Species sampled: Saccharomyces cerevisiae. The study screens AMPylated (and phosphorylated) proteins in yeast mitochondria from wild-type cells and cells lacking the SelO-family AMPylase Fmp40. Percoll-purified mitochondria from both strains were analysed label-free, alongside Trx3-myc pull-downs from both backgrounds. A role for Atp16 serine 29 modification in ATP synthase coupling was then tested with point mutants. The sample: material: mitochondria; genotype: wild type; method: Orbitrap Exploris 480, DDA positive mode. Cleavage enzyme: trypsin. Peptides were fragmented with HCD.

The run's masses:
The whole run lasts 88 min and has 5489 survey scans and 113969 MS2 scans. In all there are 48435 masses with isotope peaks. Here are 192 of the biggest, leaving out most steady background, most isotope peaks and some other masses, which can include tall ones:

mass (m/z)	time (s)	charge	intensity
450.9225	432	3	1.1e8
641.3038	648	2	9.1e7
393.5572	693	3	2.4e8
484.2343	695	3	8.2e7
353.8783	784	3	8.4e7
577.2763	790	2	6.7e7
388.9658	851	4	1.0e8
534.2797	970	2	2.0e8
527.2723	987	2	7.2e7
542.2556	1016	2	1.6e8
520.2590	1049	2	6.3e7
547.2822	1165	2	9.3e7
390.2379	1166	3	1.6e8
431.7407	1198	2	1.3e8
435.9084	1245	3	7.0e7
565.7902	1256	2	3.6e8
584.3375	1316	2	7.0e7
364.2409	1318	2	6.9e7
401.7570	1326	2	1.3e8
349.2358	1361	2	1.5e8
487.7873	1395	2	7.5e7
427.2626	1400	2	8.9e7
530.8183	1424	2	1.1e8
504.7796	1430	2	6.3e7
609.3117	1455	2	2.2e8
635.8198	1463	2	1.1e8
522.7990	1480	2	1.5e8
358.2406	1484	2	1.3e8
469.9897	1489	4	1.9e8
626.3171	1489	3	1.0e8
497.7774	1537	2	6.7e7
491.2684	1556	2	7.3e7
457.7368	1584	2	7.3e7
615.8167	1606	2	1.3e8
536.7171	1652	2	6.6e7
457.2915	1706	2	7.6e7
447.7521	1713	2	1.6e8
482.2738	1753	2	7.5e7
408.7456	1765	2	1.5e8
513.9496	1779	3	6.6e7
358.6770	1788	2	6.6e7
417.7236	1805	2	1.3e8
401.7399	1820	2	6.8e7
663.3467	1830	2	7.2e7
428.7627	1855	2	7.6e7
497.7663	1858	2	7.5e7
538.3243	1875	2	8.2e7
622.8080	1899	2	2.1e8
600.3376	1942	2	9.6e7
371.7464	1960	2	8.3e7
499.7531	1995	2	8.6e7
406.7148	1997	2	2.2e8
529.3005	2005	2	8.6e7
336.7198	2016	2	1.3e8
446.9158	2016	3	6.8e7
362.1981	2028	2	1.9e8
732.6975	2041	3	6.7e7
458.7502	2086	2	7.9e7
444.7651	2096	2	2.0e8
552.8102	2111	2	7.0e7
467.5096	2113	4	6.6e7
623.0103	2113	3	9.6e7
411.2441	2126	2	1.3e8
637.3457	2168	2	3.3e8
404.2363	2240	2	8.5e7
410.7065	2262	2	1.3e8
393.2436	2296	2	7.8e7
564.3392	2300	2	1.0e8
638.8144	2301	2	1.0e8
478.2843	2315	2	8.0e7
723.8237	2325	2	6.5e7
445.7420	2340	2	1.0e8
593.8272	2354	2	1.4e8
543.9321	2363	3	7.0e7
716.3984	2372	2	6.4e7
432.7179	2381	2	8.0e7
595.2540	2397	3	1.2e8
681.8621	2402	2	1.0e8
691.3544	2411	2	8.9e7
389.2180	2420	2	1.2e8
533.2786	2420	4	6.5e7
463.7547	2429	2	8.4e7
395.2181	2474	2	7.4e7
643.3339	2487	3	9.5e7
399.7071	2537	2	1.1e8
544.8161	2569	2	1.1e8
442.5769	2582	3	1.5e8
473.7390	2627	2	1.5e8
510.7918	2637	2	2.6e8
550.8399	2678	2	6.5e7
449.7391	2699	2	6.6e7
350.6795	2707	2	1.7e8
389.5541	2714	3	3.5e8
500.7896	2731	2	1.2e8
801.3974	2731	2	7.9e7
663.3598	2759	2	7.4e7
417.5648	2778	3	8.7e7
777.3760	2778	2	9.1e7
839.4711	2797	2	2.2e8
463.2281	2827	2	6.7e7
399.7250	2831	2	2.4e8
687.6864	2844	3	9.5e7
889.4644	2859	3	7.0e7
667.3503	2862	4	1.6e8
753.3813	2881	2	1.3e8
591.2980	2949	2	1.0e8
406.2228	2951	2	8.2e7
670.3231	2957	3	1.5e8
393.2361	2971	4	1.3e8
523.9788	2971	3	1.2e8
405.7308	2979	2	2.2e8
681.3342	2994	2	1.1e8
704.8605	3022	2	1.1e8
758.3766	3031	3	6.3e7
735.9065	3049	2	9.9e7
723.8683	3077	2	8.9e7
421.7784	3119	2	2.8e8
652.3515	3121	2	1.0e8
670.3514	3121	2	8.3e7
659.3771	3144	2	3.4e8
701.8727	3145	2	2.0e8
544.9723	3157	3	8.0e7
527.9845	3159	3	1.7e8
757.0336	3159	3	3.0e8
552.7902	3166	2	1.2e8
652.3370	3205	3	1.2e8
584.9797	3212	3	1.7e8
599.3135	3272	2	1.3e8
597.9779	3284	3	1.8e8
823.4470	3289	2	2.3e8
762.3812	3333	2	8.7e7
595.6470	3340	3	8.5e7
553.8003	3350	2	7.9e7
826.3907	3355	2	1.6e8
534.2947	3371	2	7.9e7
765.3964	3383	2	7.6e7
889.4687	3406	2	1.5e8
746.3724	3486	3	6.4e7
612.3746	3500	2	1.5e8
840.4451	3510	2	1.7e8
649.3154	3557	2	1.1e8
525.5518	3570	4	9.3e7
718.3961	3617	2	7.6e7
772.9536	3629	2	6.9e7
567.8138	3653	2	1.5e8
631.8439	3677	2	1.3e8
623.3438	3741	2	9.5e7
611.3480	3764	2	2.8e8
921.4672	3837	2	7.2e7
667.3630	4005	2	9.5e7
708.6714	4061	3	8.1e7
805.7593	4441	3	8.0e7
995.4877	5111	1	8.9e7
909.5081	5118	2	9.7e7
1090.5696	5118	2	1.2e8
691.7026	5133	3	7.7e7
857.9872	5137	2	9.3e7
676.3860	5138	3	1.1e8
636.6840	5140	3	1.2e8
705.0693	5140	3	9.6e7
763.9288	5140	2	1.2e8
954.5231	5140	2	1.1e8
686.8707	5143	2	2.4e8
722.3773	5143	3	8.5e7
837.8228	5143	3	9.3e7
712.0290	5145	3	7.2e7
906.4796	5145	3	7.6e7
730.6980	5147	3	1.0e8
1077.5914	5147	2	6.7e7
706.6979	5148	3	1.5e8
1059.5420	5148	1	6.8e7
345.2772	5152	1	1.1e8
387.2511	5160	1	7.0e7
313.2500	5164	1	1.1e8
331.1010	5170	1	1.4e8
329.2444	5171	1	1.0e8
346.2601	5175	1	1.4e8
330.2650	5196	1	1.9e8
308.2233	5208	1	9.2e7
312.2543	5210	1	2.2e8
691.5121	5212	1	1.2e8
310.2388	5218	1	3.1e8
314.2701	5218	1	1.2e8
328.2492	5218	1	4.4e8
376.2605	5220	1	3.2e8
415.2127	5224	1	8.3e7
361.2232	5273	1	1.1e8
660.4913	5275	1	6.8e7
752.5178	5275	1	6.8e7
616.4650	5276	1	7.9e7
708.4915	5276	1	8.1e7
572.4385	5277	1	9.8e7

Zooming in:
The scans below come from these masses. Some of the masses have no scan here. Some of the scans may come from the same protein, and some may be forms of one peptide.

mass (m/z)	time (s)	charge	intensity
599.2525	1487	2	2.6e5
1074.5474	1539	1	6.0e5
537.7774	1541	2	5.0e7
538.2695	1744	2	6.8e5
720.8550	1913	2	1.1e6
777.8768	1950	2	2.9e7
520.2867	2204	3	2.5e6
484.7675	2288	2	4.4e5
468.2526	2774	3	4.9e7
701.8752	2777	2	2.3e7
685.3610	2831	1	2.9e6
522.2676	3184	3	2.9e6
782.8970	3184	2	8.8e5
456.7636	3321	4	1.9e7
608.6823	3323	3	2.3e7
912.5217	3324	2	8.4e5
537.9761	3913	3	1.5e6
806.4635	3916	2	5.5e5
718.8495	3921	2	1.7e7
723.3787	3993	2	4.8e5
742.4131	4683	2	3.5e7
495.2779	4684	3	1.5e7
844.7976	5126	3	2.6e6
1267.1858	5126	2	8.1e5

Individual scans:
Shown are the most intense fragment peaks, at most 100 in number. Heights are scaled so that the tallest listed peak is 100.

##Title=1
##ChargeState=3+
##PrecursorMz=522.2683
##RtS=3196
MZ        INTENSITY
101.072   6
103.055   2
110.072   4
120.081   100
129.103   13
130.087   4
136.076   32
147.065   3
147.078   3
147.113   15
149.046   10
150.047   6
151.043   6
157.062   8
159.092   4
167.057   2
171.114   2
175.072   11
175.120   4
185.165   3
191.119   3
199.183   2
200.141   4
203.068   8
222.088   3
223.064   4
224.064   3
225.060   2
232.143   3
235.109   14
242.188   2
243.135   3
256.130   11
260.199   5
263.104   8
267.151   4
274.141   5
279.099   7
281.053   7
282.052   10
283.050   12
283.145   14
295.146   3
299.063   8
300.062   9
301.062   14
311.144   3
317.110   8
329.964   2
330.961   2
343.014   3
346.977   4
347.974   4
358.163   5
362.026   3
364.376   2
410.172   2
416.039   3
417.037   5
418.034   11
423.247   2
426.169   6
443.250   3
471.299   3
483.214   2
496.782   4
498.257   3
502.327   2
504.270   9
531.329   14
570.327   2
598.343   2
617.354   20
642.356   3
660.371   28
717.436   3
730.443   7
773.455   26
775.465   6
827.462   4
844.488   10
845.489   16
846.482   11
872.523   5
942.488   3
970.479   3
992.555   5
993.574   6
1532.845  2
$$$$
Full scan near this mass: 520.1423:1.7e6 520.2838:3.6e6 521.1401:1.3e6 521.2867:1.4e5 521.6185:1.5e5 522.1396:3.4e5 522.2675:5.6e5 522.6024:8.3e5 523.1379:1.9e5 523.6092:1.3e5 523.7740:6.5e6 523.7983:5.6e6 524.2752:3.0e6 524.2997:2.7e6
Peptide candidates: {"FYDFFAGSQNLKK": "95%"}
Fragment ions:
147.11	y1
717.44	y6
845.49	y8
423.25	y8++
992.56	y9
496.78	y9++
311.14	b2
426.17	b3
129.10	y1-H2O
130.09	y1-NH3
283.15	a2
410.17	int. DFF
101.07	immonium Q
120.08	immonium F
136.08	immonium Y

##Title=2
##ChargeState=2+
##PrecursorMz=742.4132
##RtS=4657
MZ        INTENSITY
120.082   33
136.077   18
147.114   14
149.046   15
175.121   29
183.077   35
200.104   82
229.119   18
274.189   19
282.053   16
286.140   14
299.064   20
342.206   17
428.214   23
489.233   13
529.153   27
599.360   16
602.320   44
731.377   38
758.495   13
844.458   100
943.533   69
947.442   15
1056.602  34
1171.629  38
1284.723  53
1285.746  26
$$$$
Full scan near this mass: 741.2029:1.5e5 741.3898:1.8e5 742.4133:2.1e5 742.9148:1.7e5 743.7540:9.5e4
Peptide candidates: {"AQLDLVIEALNER": "99%"}
Fragment ions:
175.12	y1
602.32	y5
731.38	y6
844.46	y7
943.53	y8
1056.60	y9
1171.63	y10
1284.72	y11
200.10	b2
428.21	b4
183.08	b2-NH3
229.12	int. LD
342.21	int. LDL

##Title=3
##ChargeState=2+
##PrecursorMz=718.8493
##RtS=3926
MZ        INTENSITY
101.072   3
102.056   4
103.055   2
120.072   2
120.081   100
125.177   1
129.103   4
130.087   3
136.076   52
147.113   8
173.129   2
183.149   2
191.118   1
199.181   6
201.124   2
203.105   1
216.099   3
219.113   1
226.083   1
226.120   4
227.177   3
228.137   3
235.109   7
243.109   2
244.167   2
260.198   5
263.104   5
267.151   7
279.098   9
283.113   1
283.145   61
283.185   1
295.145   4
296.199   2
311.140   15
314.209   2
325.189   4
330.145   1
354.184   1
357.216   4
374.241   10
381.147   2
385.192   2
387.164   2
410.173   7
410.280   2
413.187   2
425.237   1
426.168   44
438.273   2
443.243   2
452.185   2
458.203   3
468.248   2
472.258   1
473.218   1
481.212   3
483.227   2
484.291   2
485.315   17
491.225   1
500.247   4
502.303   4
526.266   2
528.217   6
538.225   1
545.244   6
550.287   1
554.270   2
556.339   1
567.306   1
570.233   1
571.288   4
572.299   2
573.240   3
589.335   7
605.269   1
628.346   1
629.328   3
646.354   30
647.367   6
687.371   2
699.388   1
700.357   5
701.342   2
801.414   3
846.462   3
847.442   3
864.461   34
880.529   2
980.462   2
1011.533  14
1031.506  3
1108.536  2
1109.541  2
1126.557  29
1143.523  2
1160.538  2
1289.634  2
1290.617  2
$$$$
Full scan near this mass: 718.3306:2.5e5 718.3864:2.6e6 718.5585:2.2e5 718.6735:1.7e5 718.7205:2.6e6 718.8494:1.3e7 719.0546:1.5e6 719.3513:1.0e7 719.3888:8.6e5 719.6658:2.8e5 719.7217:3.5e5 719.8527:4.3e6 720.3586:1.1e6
Against scan 1, the neutral mass is about 128.10 Da lighter. Shared peaks include scan 1's b2, b3 and y1. Moved by the same mass: that scan's y6 to 589.34 (y5 here), y9 to 864.46 (y8 here).
Peptide candidates: {"FYDFFAGSQNLK": "99%"}
Fragment ions:
147.11	y1
260.20	y2
374.24	y3
502.30	y4
589.34	y5
646.35	y6
864.46	y8
1011.53	y9
1126.56	y10
1289.63	y11
311.14	b2
426.17	b3
573.24	b4
129.10	y1-H2O
130.09	y1-NH3
357.22	y3-NH3
484.29	y4-H2O
628.35	y6-H2O
629.33	y6-NH3
699.39	y7-H2O
847.44	y8-NH3
1108.54	y10-H2O
1109.54	y10-NH3
283.15	a2
545.24	a4
191.12	int. FA-CO
216.10	int. SQ
219.11	int. FA
228.14	int. NL
235.11	int. DF-CO
243.11	int. QN
263.10	int. DF
267.15	int. FF-CO
279.10	int. YD
295.15	int. FF
330.15	int. SQN
387.16	int. GSQN
410.17	int. DFF
481.21	int. DFFA
101.07	immonium Q
120.08	immonium F
136.08	immonium Y

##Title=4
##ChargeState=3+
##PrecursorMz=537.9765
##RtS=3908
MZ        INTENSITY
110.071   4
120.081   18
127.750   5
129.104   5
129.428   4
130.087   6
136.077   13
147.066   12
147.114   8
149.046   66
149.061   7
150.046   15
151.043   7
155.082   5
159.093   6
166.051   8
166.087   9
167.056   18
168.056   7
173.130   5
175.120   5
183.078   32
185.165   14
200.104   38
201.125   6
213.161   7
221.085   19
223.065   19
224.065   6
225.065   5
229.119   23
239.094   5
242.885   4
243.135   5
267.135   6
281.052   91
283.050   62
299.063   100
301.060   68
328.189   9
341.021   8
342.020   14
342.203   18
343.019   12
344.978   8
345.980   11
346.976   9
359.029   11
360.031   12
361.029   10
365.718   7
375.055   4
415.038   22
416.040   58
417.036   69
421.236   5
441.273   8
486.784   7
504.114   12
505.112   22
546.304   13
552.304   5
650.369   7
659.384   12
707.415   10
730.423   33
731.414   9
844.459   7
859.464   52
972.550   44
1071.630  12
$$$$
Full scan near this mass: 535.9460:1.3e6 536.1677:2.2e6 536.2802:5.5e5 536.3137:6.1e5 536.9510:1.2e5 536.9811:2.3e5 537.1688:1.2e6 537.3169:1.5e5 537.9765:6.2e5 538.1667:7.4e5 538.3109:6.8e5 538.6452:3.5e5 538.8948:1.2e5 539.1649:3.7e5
Compared with scan 2, this peptide measures about 128.10 Da heavier. Shared peaks include scan 2's b2. Shifted by that mass: that scan's y5 to 730.42 (y6 here), y6 to 859.46 (y7 here), y7 to 972.55 (y8 here), y8 to 1071.63 (y9 here).
Peptide candidates: {"AQLDLVIEALNERK": "99%"}
Fragment ions:
147.11	y1
546.30	y4
659.38	y5
730.42	y6
365.72	y6++
859.46	y7
972.55	y8
486.78	y8++
1071.63	y9
650.37	y11++
200.10	b2
129.10	y1-H2O
130.09	y1-NH3
421.24	y7-H2O++
183.08	b2-NH3
328.19	int. DLV
342.20	int. LDL
441.27	int. LDLV

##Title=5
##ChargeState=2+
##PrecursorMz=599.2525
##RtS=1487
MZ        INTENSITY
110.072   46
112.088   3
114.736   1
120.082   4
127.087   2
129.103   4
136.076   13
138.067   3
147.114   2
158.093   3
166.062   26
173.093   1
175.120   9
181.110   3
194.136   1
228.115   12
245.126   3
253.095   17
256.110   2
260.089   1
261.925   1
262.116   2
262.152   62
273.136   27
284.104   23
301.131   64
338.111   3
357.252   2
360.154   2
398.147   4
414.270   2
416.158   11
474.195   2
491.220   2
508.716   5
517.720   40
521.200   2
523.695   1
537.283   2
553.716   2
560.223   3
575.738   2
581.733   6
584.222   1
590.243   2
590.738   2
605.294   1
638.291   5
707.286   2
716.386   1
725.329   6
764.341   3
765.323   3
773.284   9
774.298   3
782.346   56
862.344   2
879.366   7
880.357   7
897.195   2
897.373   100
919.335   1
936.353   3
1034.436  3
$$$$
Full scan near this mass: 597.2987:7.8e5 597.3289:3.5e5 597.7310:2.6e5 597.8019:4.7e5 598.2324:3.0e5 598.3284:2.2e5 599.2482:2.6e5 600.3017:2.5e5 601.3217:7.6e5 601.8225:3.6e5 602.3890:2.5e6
Peptide candidates: {"YHDGSFNDSR": "99%"}
Fragment ions:
175.12	y1
262.15	y2
491.22	y4
638.29	y5
725.33	y6
782.35	y7
897.37	y8
1034.44	y9
517.72	y9++
301.13	b2
416.16	b3
707.29	b6
936.35	b8
158.09	y1-NH3
245.13	y2-NH3
360.15	y3-NH3
474.20	y4-NH3
764.34	y7-H2O
765.32	y7-NH3
879.37	y8-H2O
508.72	y9-H2O++
398.15	b3-H2O
273.14	a2
590.24	precursor-H2O++
590.74	precursor-NH3++
253.10	int. HD
260.09	int. DGS
110.07	immonium H
112.09	immonium R-NH3
120.08	immonium F
136.08	immonium Y

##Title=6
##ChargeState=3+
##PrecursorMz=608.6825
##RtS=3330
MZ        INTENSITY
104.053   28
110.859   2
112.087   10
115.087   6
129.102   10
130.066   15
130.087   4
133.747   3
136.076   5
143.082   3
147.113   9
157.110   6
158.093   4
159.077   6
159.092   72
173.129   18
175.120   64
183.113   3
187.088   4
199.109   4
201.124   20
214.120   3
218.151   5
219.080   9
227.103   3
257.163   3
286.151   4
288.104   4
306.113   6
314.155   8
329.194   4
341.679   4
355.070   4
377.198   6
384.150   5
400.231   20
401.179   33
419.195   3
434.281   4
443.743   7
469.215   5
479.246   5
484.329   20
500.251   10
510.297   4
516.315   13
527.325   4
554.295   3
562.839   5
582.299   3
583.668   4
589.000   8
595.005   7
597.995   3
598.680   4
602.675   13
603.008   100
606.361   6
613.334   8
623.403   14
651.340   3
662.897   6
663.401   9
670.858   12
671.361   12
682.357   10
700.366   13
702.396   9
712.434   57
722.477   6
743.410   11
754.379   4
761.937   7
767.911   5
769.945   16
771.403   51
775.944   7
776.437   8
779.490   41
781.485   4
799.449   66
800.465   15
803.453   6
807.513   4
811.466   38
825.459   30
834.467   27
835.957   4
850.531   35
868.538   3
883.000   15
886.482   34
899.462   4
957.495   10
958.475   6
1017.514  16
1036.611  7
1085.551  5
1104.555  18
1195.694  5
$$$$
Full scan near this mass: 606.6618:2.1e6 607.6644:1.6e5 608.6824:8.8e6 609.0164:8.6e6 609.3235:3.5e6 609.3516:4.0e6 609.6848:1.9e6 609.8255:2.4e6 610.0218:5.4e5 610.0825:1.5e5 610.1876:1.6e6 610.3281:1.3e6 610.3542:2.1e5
Peptide candidates: {"REDVLSAWAGVRPLVR": "99%"}
Fragment ions:
175.12	y1
484.33	y4
434.28	y8++
527.33	y9++
562.84	y10++
606.36	y11++
662.90	y12++
712.43	y13++
769.95	y14++
834.47	y15++
286.15	b2
401.18	b3
500.25	b4
613.33	b5
700.37	b6
771.40	b7
957.50	b8
479.25	b8++
1085.55	b10
670.86	b12++
825.46	b15++
157.11	y1-H2O
158.09	y1-NH3
257.16	y2-NH3
623.40	y5-NH3
722.48	y6-NH3
779.49	y7-NH3
850.53	y8-NH3
1036.61	y9-NH3
384.15	b3-NH3
682.36	b6-H2O
341.68	b6-H2O++
754.38	b7-NH3
377.20	b7-H2O++
743.41	a7
602.68	precursor-H2O+++
603.01	precursor-NH3+++
159.08	int. SA
112.09	immonium R-NH3
159.09	immonium W
663.40	y12++ M+1
671.36	b12++ M+1
Apparently also in the isolation window: LSMSPWGQLAK (2+, m/z 609.33): y1 147.11, b2 201.12, y2 218.15, b4 419.20, y5 516.32, y6 702.40, y7 799.45, y8 886.48, y10 1104.56

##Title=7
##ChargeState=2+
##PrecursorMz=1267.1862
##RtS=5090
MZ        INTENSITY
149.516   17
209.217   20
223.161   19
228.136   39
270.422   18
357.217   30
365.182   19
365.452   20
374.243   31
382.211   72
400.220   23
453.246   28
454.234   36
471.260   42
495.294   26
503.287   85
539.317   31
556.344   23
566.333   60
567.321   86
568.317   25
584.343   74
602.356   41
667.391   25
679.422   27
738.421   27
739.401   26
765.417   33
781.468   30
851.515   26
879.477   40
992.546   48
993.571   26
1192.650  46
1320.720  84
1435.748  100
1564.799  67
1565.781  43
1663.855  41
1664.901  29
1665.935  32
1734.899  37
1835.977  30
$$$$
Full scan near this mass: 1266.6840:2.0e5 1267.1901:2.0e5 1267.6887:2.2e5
Peptide candidates: {"LNATLAITAVEN[Deamidated]GATVLNYVEVQK selected as M+1": "90%"}
Fragment ions:
374.24	y3
503.29	y4
602.36	y5
765.42	y6
992.55	y8
1192.65	y10
1320.72	y12
1435.75	y13
1564.80	y14
1663.86	y15
1734.90	y16
228.14	b2
400.22	b4
584.34	b6
357.22	y3-NH3
382.21	b4-H2O
495.29	b5-H2O
566.33	b6-H2O
567.32	b6-NH3
679.42	b7-H2O
851.52	b9-H2O
556.34	a6

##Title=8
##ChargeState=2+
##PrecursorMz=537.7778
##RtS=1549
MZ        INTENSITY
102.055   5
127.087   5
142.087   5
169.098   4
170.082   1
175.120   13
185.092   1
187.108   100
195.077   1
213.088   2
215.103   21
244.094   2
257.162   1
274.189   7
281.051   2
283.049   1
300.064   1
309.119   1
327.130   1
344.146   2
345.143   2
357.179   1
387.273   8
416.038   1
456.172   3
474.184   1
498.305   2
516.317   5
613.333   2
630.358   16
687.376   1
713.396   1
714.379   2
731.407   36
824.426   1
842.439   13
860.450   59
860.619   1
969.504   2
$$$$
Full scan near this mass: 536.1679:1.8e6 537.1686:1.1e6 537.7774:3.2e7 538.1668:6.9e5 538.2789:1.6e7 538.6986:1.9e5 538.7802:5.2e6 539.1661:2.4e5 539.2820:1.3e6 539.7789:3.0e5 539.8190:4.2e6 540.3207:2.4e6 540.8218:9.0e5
Peptide candidates: {"DVETNELVR": "99%"}
Fragment ions:
175.12	y1
274.19	y2
387.27	y3
516.32	y4
630.36	y5
731.41	y6
860.45	y7
215.10	b2
344.15	b3
257.16	y2-NH3
498.31	y4-H2O
613.33	y5-NH3
713.40	y6-H2O
714.38	y6-NH3
842.44	y7-H2O
187.11	a2
244.09	int. NE
327.13	int. ETN-H2O
345.14	int. ETN
357.18	int. NEL
474.18	int. ETNE
102.06	immonium E

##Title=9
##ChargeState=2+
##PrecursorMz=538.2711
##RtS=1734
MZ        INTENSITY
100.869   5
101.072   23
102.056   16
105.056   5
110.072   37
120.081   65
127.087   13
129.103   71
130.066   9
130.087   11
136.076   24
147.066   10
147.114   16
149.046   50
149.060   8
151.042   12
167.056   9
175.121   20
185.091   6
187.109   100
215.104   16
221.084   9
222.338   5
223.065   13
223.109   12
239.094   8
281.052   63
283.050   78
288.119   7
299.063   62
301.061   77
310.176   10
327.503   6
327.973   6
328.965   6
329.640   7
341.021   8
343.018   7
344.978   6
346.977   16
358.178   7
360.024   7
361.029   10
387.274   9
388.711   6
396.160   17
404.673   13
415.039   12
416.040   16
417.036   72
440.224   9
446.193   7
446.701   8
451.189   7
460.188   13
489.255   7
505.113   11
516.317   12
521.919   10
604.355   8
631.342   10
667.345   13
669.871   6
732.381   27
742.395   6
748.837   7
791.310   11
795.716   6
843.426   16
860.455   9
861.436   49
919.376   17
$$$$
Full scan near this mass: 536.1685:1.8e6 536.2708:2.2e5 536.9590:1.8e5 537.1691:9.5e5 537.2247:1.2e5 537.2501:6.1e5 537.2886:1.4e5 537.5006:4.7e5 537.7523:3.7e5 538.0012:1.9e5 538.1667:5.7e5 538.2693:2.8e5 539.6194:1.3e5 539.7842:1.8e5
Compared with scan 8, the neutral mass is about 0.99 Da heavier. The peaks in common include that scan's b2, y1, y3 and y4. Moved by the same mass: scan 8's y5 to 631.34, y7 to 861.44.
Peptide candidates: {"DVETN[Deamidated]ELVR": "90%"}
Fragment ions:
175.12	y1
387.27	y3
516.32	y4
631.34	y5
861.44	y7
215.10	b2
843.43	y7-H2O
187.11	a2
102.06	immonium E

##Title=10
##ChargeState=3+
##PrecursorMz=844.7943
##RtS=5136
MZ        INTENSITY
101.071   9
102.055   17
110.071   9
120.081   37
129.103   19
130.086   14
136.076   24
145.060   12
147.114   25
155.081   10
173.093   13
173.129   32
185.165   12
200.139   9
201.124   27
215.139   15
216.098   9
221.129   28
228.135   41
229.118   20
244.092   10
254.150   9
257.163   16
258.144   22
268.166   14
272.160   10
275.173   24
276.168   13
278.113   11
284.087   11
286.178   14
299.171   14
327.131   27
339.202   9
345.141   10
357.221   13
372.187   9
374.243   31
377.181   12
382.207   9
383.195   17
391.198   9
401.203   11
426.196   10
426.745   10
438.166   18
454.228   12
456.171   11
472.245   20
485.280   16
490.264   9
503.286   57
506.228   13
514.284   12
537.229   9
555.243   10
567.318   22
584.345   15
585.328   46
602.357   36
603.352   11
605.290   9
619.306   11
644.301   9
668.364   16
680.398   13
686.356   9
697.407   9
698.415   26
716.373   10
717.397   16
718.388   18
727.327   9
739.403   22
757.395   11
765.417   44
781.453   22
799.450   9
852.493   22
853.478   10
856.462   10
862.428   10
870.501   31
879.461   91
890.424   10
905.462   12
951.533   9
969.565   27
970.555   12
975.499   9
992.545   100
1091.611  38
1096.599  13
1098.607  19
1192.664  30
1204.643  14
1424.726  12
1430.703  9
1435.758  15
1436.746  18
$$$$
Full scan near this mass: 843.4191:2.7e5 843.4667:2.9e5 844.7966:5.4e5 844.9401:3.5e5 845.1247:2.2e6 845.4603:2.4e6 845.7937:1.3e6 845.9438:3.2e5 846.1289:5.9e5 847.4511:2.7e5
Peptide candidates: {"LN[Deamidated]ATLAITAVENGATVLNYVEVQK": "50%"}
Fragment ions:
147.11	y1
275.17	y2
374.24	y3
503.29	y4
602.36	y5
765.42	y6
879.46	y7
992.55	y8
1091.61	y9
1192.66	y10
229.12	b2
401.20	b4
514.28	b5
585.33	b6
698.42	b7
799.45	b8
870.50	b9
969.57	b10
1098.61	b11
129.10	y1-H2O
130.09	y1-NH3
257.16	y2-H2O
258.14	y2-NH3
485.28	y4-H2O
584.35	y5-H2O
862.43	y7-NH3
383.20	b4-H2O
567.32	b6-H2O
680.40	b7-H2O
781.45	b8-H2O
852.49	b9-H2O
853.48	b9-NH3
1424.73	b15-NH3
201.12	a2
272.16	a3
155.08	int. AT-H2O
173.09	int. AT
200.14	int. LN-CO
215.14	int. TL
216.10	int. EN-CO
228.14	int. LN
244.09	int. EN
268.17	int. ATL-H2O
278.11	int. NY
286.18	int. ATL
377.18	int. NYV
391.20	int. LNY
506.23	int. NYVE
101.07	immonium Q
102.06	immonium E
136.08	immonium Y

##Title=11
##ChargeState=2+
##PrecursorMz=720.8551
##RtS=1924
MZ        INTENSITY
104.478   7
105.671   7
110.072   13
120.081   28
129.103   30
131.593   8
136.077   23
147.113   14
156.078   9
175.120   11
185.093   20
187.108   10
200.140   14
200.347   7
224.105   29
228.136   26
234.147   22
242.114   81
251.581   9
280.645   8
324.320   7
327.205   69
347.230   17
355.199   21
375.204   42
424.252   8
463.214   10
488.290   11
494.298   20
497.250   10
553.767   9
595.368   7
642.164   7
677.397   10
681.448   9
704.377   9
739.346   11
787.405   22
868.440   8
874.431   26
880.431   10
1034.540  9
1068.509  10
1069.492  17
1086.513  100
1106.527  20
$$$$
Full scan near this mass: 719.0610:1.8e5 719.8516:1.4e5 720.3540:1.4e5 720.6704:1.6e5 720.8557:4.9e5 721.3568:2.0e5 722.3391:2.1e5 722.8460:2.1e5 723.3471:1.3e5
Peptide candidates: {"PSGLPDSPLNDNSK": "99%"}
Fragment ions:
147.11	y1
234.15	y2
463.21	y4
787.41	y7
874.43	y8
1086.51	y10
185.09	b2
242.11	b3
355.20	b4
129.10	y1-H2O
1068.51	y10-H2O
1069.49	y10-NH3
224.11	b3-H2O
327.21	a4
200.14	int. LN-CO
228.14	int. LN

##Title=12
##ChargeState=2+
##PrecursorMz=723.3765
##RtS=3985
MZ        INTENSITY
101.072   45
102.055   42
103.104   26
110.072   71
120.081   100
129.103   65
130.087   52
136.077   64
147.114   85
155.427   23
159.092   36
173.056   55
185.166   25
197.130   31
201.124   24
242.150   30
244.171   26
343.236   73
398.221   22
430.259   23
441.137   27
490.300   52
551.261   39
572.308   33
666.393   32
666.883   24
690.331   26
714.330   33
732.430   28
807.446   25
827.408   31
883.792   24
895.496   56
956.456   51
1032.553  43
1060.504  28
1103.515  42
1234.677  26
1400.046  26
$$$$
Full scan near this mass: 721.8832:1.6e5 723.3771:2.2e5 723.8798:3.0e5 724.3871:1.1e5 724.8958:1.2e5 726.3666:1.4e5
Peptide candidates: {"[Carbamyl]-ELQHYIEFPVK": "85%"}
Fragment ions:
147.11	y1
343.24	y3
490.30	y4
732.43	y6
895.50	y7
1032.55	y8
173.06	b1
551.26	b4
714.33	b5
827.41	b6
956.46	b7
1103.52	b8
129.10	y1-H2O
130.09	y1-NH3
197.13	int. PV
242.15	int. LQ
101.07	immonium Q
102.06	immonium E
110.07	immonium H
120.08	immonium F
136.08	immonium Y

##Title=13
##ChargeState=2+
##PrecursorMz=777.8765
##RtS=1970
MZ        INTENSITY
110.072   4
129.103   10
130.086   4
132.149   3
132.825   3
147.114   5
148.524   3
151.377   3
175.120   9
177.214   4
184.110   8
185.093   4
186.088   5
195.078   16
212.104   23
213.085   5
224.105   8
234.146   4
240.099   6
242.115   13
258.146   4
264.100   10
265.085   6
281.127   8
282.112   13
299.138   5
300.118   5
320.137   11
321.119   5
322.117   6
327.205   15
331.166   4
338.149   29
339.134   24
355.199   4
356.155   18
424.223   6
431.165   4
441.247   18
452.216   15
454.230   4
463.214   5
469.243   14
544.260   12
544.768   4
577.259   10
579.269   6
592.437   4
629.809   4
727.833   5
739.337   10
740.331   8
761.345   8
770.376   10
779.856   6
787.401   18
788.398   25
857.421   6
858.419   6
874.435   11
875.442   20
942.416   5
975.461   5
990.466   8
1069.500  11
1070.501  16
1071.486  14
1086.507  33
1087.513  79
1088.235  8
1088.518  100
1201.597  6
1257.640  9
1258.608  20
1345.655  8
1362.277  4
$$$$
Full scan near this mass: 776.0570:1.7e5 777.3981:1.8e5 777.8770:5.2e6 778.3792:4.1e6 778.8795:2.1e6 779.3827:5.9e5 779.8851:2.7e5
Compared with scan 11, this peptide measures about 114.04 Da heavier. The peaks in common include that scan's y1, y2, y4, y7, y8 and y10. Shifted by that mass: that scan's b2 to 299.14 (b3 here), b3 to 356.16 (b4 here), b4 to 469.24 (b5 here).
Peptide candidates: {"NPSGLPDSPLNDNSK": "99%"}
Fragment ions:
147.11	y1
234.15	y2
463.21	y4
577.26	y5
787.40	y7
874.44	y8
1086.51	y10
212.10	b2
299.14	b3
356.16	b4
469.24	b5
129.10	y1-H2O
130.09	y1-NH3
331.17	y3-NH3
770.38	y7-NH3
857.42	y8-NH3
1069.50	y10-NH3
195.08	b2-NH3
281.13	b3-H2O
282.11	b3-NH3
338.15	b4-H2O
339.13	b4-NH3
452.22	b5-NH3
184.11	a2
441.25	a5
224.11	int. PSG-H2O
242.12	int. PSG
258.15	int. SGL
355.20	int. PSGL
858.42	y8-NH3 M+1

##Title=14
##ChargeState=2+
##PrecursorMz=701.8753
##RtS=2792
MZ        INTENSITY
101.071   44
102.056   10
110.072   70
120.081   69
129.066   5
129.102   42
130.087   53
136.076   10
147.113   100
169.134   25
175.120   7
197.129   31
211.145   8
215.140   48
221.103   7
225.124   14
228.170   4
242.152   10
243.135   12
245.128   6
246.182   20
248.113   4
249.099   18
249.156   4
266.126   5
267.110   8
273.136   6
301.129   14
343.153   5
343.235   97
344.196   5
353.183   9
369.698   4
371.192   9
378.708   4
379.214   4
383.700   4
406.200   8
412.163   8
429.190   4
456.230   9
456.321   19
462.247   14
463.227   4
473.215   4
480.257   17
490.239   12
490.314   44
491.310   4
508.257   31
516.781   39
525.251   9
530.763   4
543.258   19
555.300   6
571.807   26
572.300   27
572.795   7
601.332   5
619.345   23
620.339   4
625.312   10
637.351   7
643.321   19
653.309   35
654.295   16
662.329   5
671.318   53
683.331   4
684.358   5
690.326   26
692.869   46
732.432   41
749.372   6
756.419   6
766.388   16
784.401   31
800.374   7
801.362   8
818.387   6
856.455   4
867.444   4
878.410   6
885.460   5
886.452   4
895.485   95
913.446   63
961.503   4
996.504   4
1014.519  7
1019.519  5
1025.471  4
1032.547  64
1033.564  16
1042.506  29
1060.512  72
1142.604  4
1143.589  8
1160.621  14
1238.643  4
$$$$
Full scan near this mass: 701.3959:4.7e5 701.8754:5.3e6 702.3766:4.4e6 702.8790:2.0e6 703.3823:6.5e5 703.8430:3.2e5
Compared with scan 12, this peptide measures about 43.00 Da lighter. Recurring here: scan 12's y1, y3, y6 and y8. Shifted by that mass: that scan's b4 to 508.26, b5 to 671.32, b6 to 784.40, b7 to 913.45, b8 to 1060.51.
Peptide candidates: {"ELQHYIEFPVK": "99%"}
Fragment ions:
147.11	y1
246.18	y2
343.24	y3
619.35	y5
732.43	y6
1032.55	y8
516.78	y8++
1160.62	y9
637.35	y10++
243.14	b2
371.19	b3
508.26	b4
671.32	b5
784.40	b6
913.45	b7
1060.51	b8
530.76	b8++
129.10	y1-H2O
130.09	y1-NH3
228.17	y2-H2O
601.33	y5-H2O
1142.60	y9-H2O
1143.59	y9-NH3
571.81	y9-H2O++
572.30	y9-NH3++
225.12	b2-H2O
353.18	b3-H2O
490.24	b4-H2O
653.31	b5-H2O
654.30	b5-NH3
766.39	b6-H2O
383.70	b6-H2O++
1042.51	b8-H2O
102.06	a1
215.14	a2
480.26	a4
643.32	a5
692.87	precursor-H2O++
169.13	int. PV-CO
197.13	int. PV
242.15	int. LQ
245.13	int. FP
266.13	int. QH
273.14	int. HY-CO
301.13	int. HY
344.20	int. FPV
406.20	int. YIE
429.19	int. QHY
543.26	int. HYIE
101.07	immonium Q
110.07	immonium H
120.08	immonium F
136.08	immonium Y

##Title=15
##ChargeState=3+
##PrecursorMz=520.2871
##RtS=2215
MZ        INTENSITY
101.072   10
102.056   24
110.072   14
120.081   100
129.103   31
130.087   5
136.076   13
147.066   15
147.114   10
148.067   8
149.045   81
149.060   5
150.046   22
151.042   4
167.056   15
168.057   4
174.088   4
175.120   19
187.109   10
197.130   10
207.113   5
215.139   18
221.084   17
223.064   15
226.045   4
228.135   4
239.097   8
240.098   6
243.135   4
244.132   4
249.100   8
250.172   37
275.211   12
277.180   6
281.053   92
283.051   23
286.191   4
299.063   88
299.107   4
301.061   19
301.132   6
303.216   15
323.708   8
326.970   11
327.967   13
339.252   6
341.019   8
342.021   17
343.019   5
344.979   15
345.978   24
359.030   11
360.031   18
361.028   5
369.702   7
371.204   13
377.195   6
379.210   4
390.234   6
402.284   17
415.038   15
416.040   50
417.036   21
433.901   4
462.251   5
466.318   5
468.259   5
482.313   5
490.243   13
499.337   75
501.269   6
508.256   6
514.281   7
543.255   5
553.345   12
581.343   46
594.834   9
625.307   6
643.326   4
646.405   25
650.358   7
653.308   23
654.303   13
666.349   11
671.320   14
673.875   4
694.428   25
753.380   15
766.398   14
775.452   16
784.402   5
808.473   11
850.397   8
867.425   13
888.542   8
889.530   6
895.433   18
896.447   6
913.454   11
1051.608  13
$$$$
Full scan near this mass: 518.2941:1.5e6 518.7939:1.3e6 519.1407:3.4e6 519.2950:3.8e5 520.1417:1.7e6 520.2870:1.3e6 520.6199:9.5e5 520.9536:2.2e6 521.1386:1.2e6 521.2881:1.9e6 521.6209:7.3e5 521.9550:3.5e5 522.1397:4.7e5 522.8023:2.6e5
Relative to scan 14, this peptide measures about 156.10 Da heavier. The peaks in common include that scan's b2, b4, b5, b6 and b7. Shifted by that mass: that scan's y1 to 303.22 (y2 here), y2 to 402.28 (y3 here), y3 to 499.34 (y4 here), y5 to 775.45 (y6 here), y6 to 888.54 (y7 here).
Peptide candidates: {"ELQHYIEFPVKR": "99%"}
Fragment ions:
175.12	y1
303.22	y2
402.28	y3
499.34	y4
250.17	y4++
646.41	y5
323.71	y5++
775.45	y6
888.54	y7
1051.61	y8
594.83	y9++
243.14	b2
508.26	b4
671.32	b5
784.40	b6
913.45	b7
286.19	y2-NH3
482.31	y4-NH3
650.36	y10-NH3++
490.24	b4-H2O
653.31	b5-H2O
654.30	b5-NH3
766.40	b6-H2O
895.43	b7-H2O
102.06	a1
215.14	a2
643.33	a5
514.28	precursor-H2O+++
379.21	int. LQH
101.07	immonium Q
110.07	immonium H
120.08	immonium F
136.08	immonium Y

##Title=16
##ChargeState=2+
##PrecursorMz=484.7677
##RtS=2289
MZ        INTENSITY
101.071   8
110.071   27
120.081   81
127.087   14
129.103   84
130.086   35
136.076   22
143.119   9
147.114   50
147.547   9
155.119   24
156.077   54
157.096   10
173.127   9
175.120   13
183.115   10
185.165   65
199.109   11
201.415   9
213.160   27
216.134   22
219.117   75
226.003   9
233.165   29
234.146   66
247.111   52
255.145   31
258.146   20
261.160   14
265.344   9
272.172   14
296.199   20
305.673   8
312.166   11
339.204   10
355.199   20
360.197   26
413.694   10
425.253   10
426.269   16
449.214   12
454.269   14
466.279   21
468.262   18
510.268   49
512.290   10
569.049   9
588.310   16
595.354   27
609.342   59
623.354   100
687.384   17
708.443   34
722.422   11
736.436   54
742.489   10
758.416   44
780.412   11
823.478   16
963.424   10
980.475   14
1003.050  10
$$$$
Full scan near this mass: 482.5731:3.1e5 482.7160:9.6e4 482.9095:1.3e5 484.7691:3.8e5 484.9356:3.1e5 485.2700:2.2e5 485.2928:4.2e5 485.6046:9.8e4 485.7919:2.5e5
Peptide candidates: {"M[Oxidation]VIPSIGVH": "99%"}
Fragment ions:
156.08	y1
255.15	y2
312.17	y3
425.25	y4
512.29	y5
609.34	y6
722.42	y7
247.11	b2
360.20	b3
183.12	b2-CH4SO
296.20	b3-CH4SO
219.12	a2
258.15	int. SIG
355.20	int. PSIG
454.27	int. PSIGV
110.07	immonium H

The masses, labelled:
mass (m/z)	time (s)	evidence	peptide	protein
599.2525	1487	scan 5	YHDGSFNDSR	GUT2
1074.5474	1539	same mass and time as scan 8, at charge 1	DVETNELVR	GUT2
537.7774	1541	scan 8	DVETNELVR	GUT2
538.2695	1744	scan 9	DVETN[Deamidated]ELVR	GUT2
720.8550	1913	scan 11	PSGLPDSPLNDNSK	GUT2
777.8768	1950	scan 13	NPSGLPDSPLNDNSK	GUT2
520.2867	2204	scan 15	ELQHYIEFPVKR	GUT2
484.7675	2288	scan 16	M[Oxidation]VIPSIGVH	GUT2
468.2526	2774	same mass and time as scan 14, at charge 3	ELQHYIEFPVK	GUT2
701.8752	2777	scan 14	ELQHYIEFPVK	GUT2
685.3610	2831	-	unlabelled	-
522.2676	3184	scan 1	FYDFFAGSQNLKK	GUT2
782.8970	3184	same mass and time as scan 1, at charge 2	FYDFFAGSQNLKK	GUT2
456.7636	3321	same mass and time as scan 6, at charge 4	REDVLSAWAGVRPLVR	GUT2
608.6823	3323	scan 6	REDVLSAWAGVRPLVR	GUT2
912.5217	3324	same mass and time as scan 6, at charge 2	REDVLSAWAGVRPLVR	GUT2
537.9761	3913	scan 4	AQLDLVIEALNERK	GUT2
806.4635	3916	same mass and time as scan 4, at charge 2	AQLDLVIEALNERK	GUT2
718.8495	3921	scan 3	FYDFFAGSQNLK	GUT2
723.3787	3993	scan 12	[Carbamyl]-ELQHYIEFPVK	GUT2
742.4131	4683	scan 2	AQLDLVIEALNER	GUT2
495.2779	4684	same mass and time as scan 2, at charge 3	AQLDLVIEALNER	GUT2
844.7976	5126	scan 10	LN[Deamidated]ATLAITAVENGATVLNYVEVQK (only a guess)	GUT2, if the peptide is right
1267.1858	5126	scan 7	LNATLAITAVEN[Deamidated]GATVLNYVEVQK selected as M+1	GUT2

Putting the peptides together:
- Scans 1, 2, 3, 4, 5, 6, 7, 8, 9, 11, 12, 13, 14, 15 and 16: 13 peptides of Glycerol-3-phosphate dehydrogenase, mitochondrial (GUT2, P32191). These scans cover residues 130-143, 177-189, 216-249, 266-274, 297-311, 326-334 and 397-423 of its 649 residues. Scan 10 may belong here too.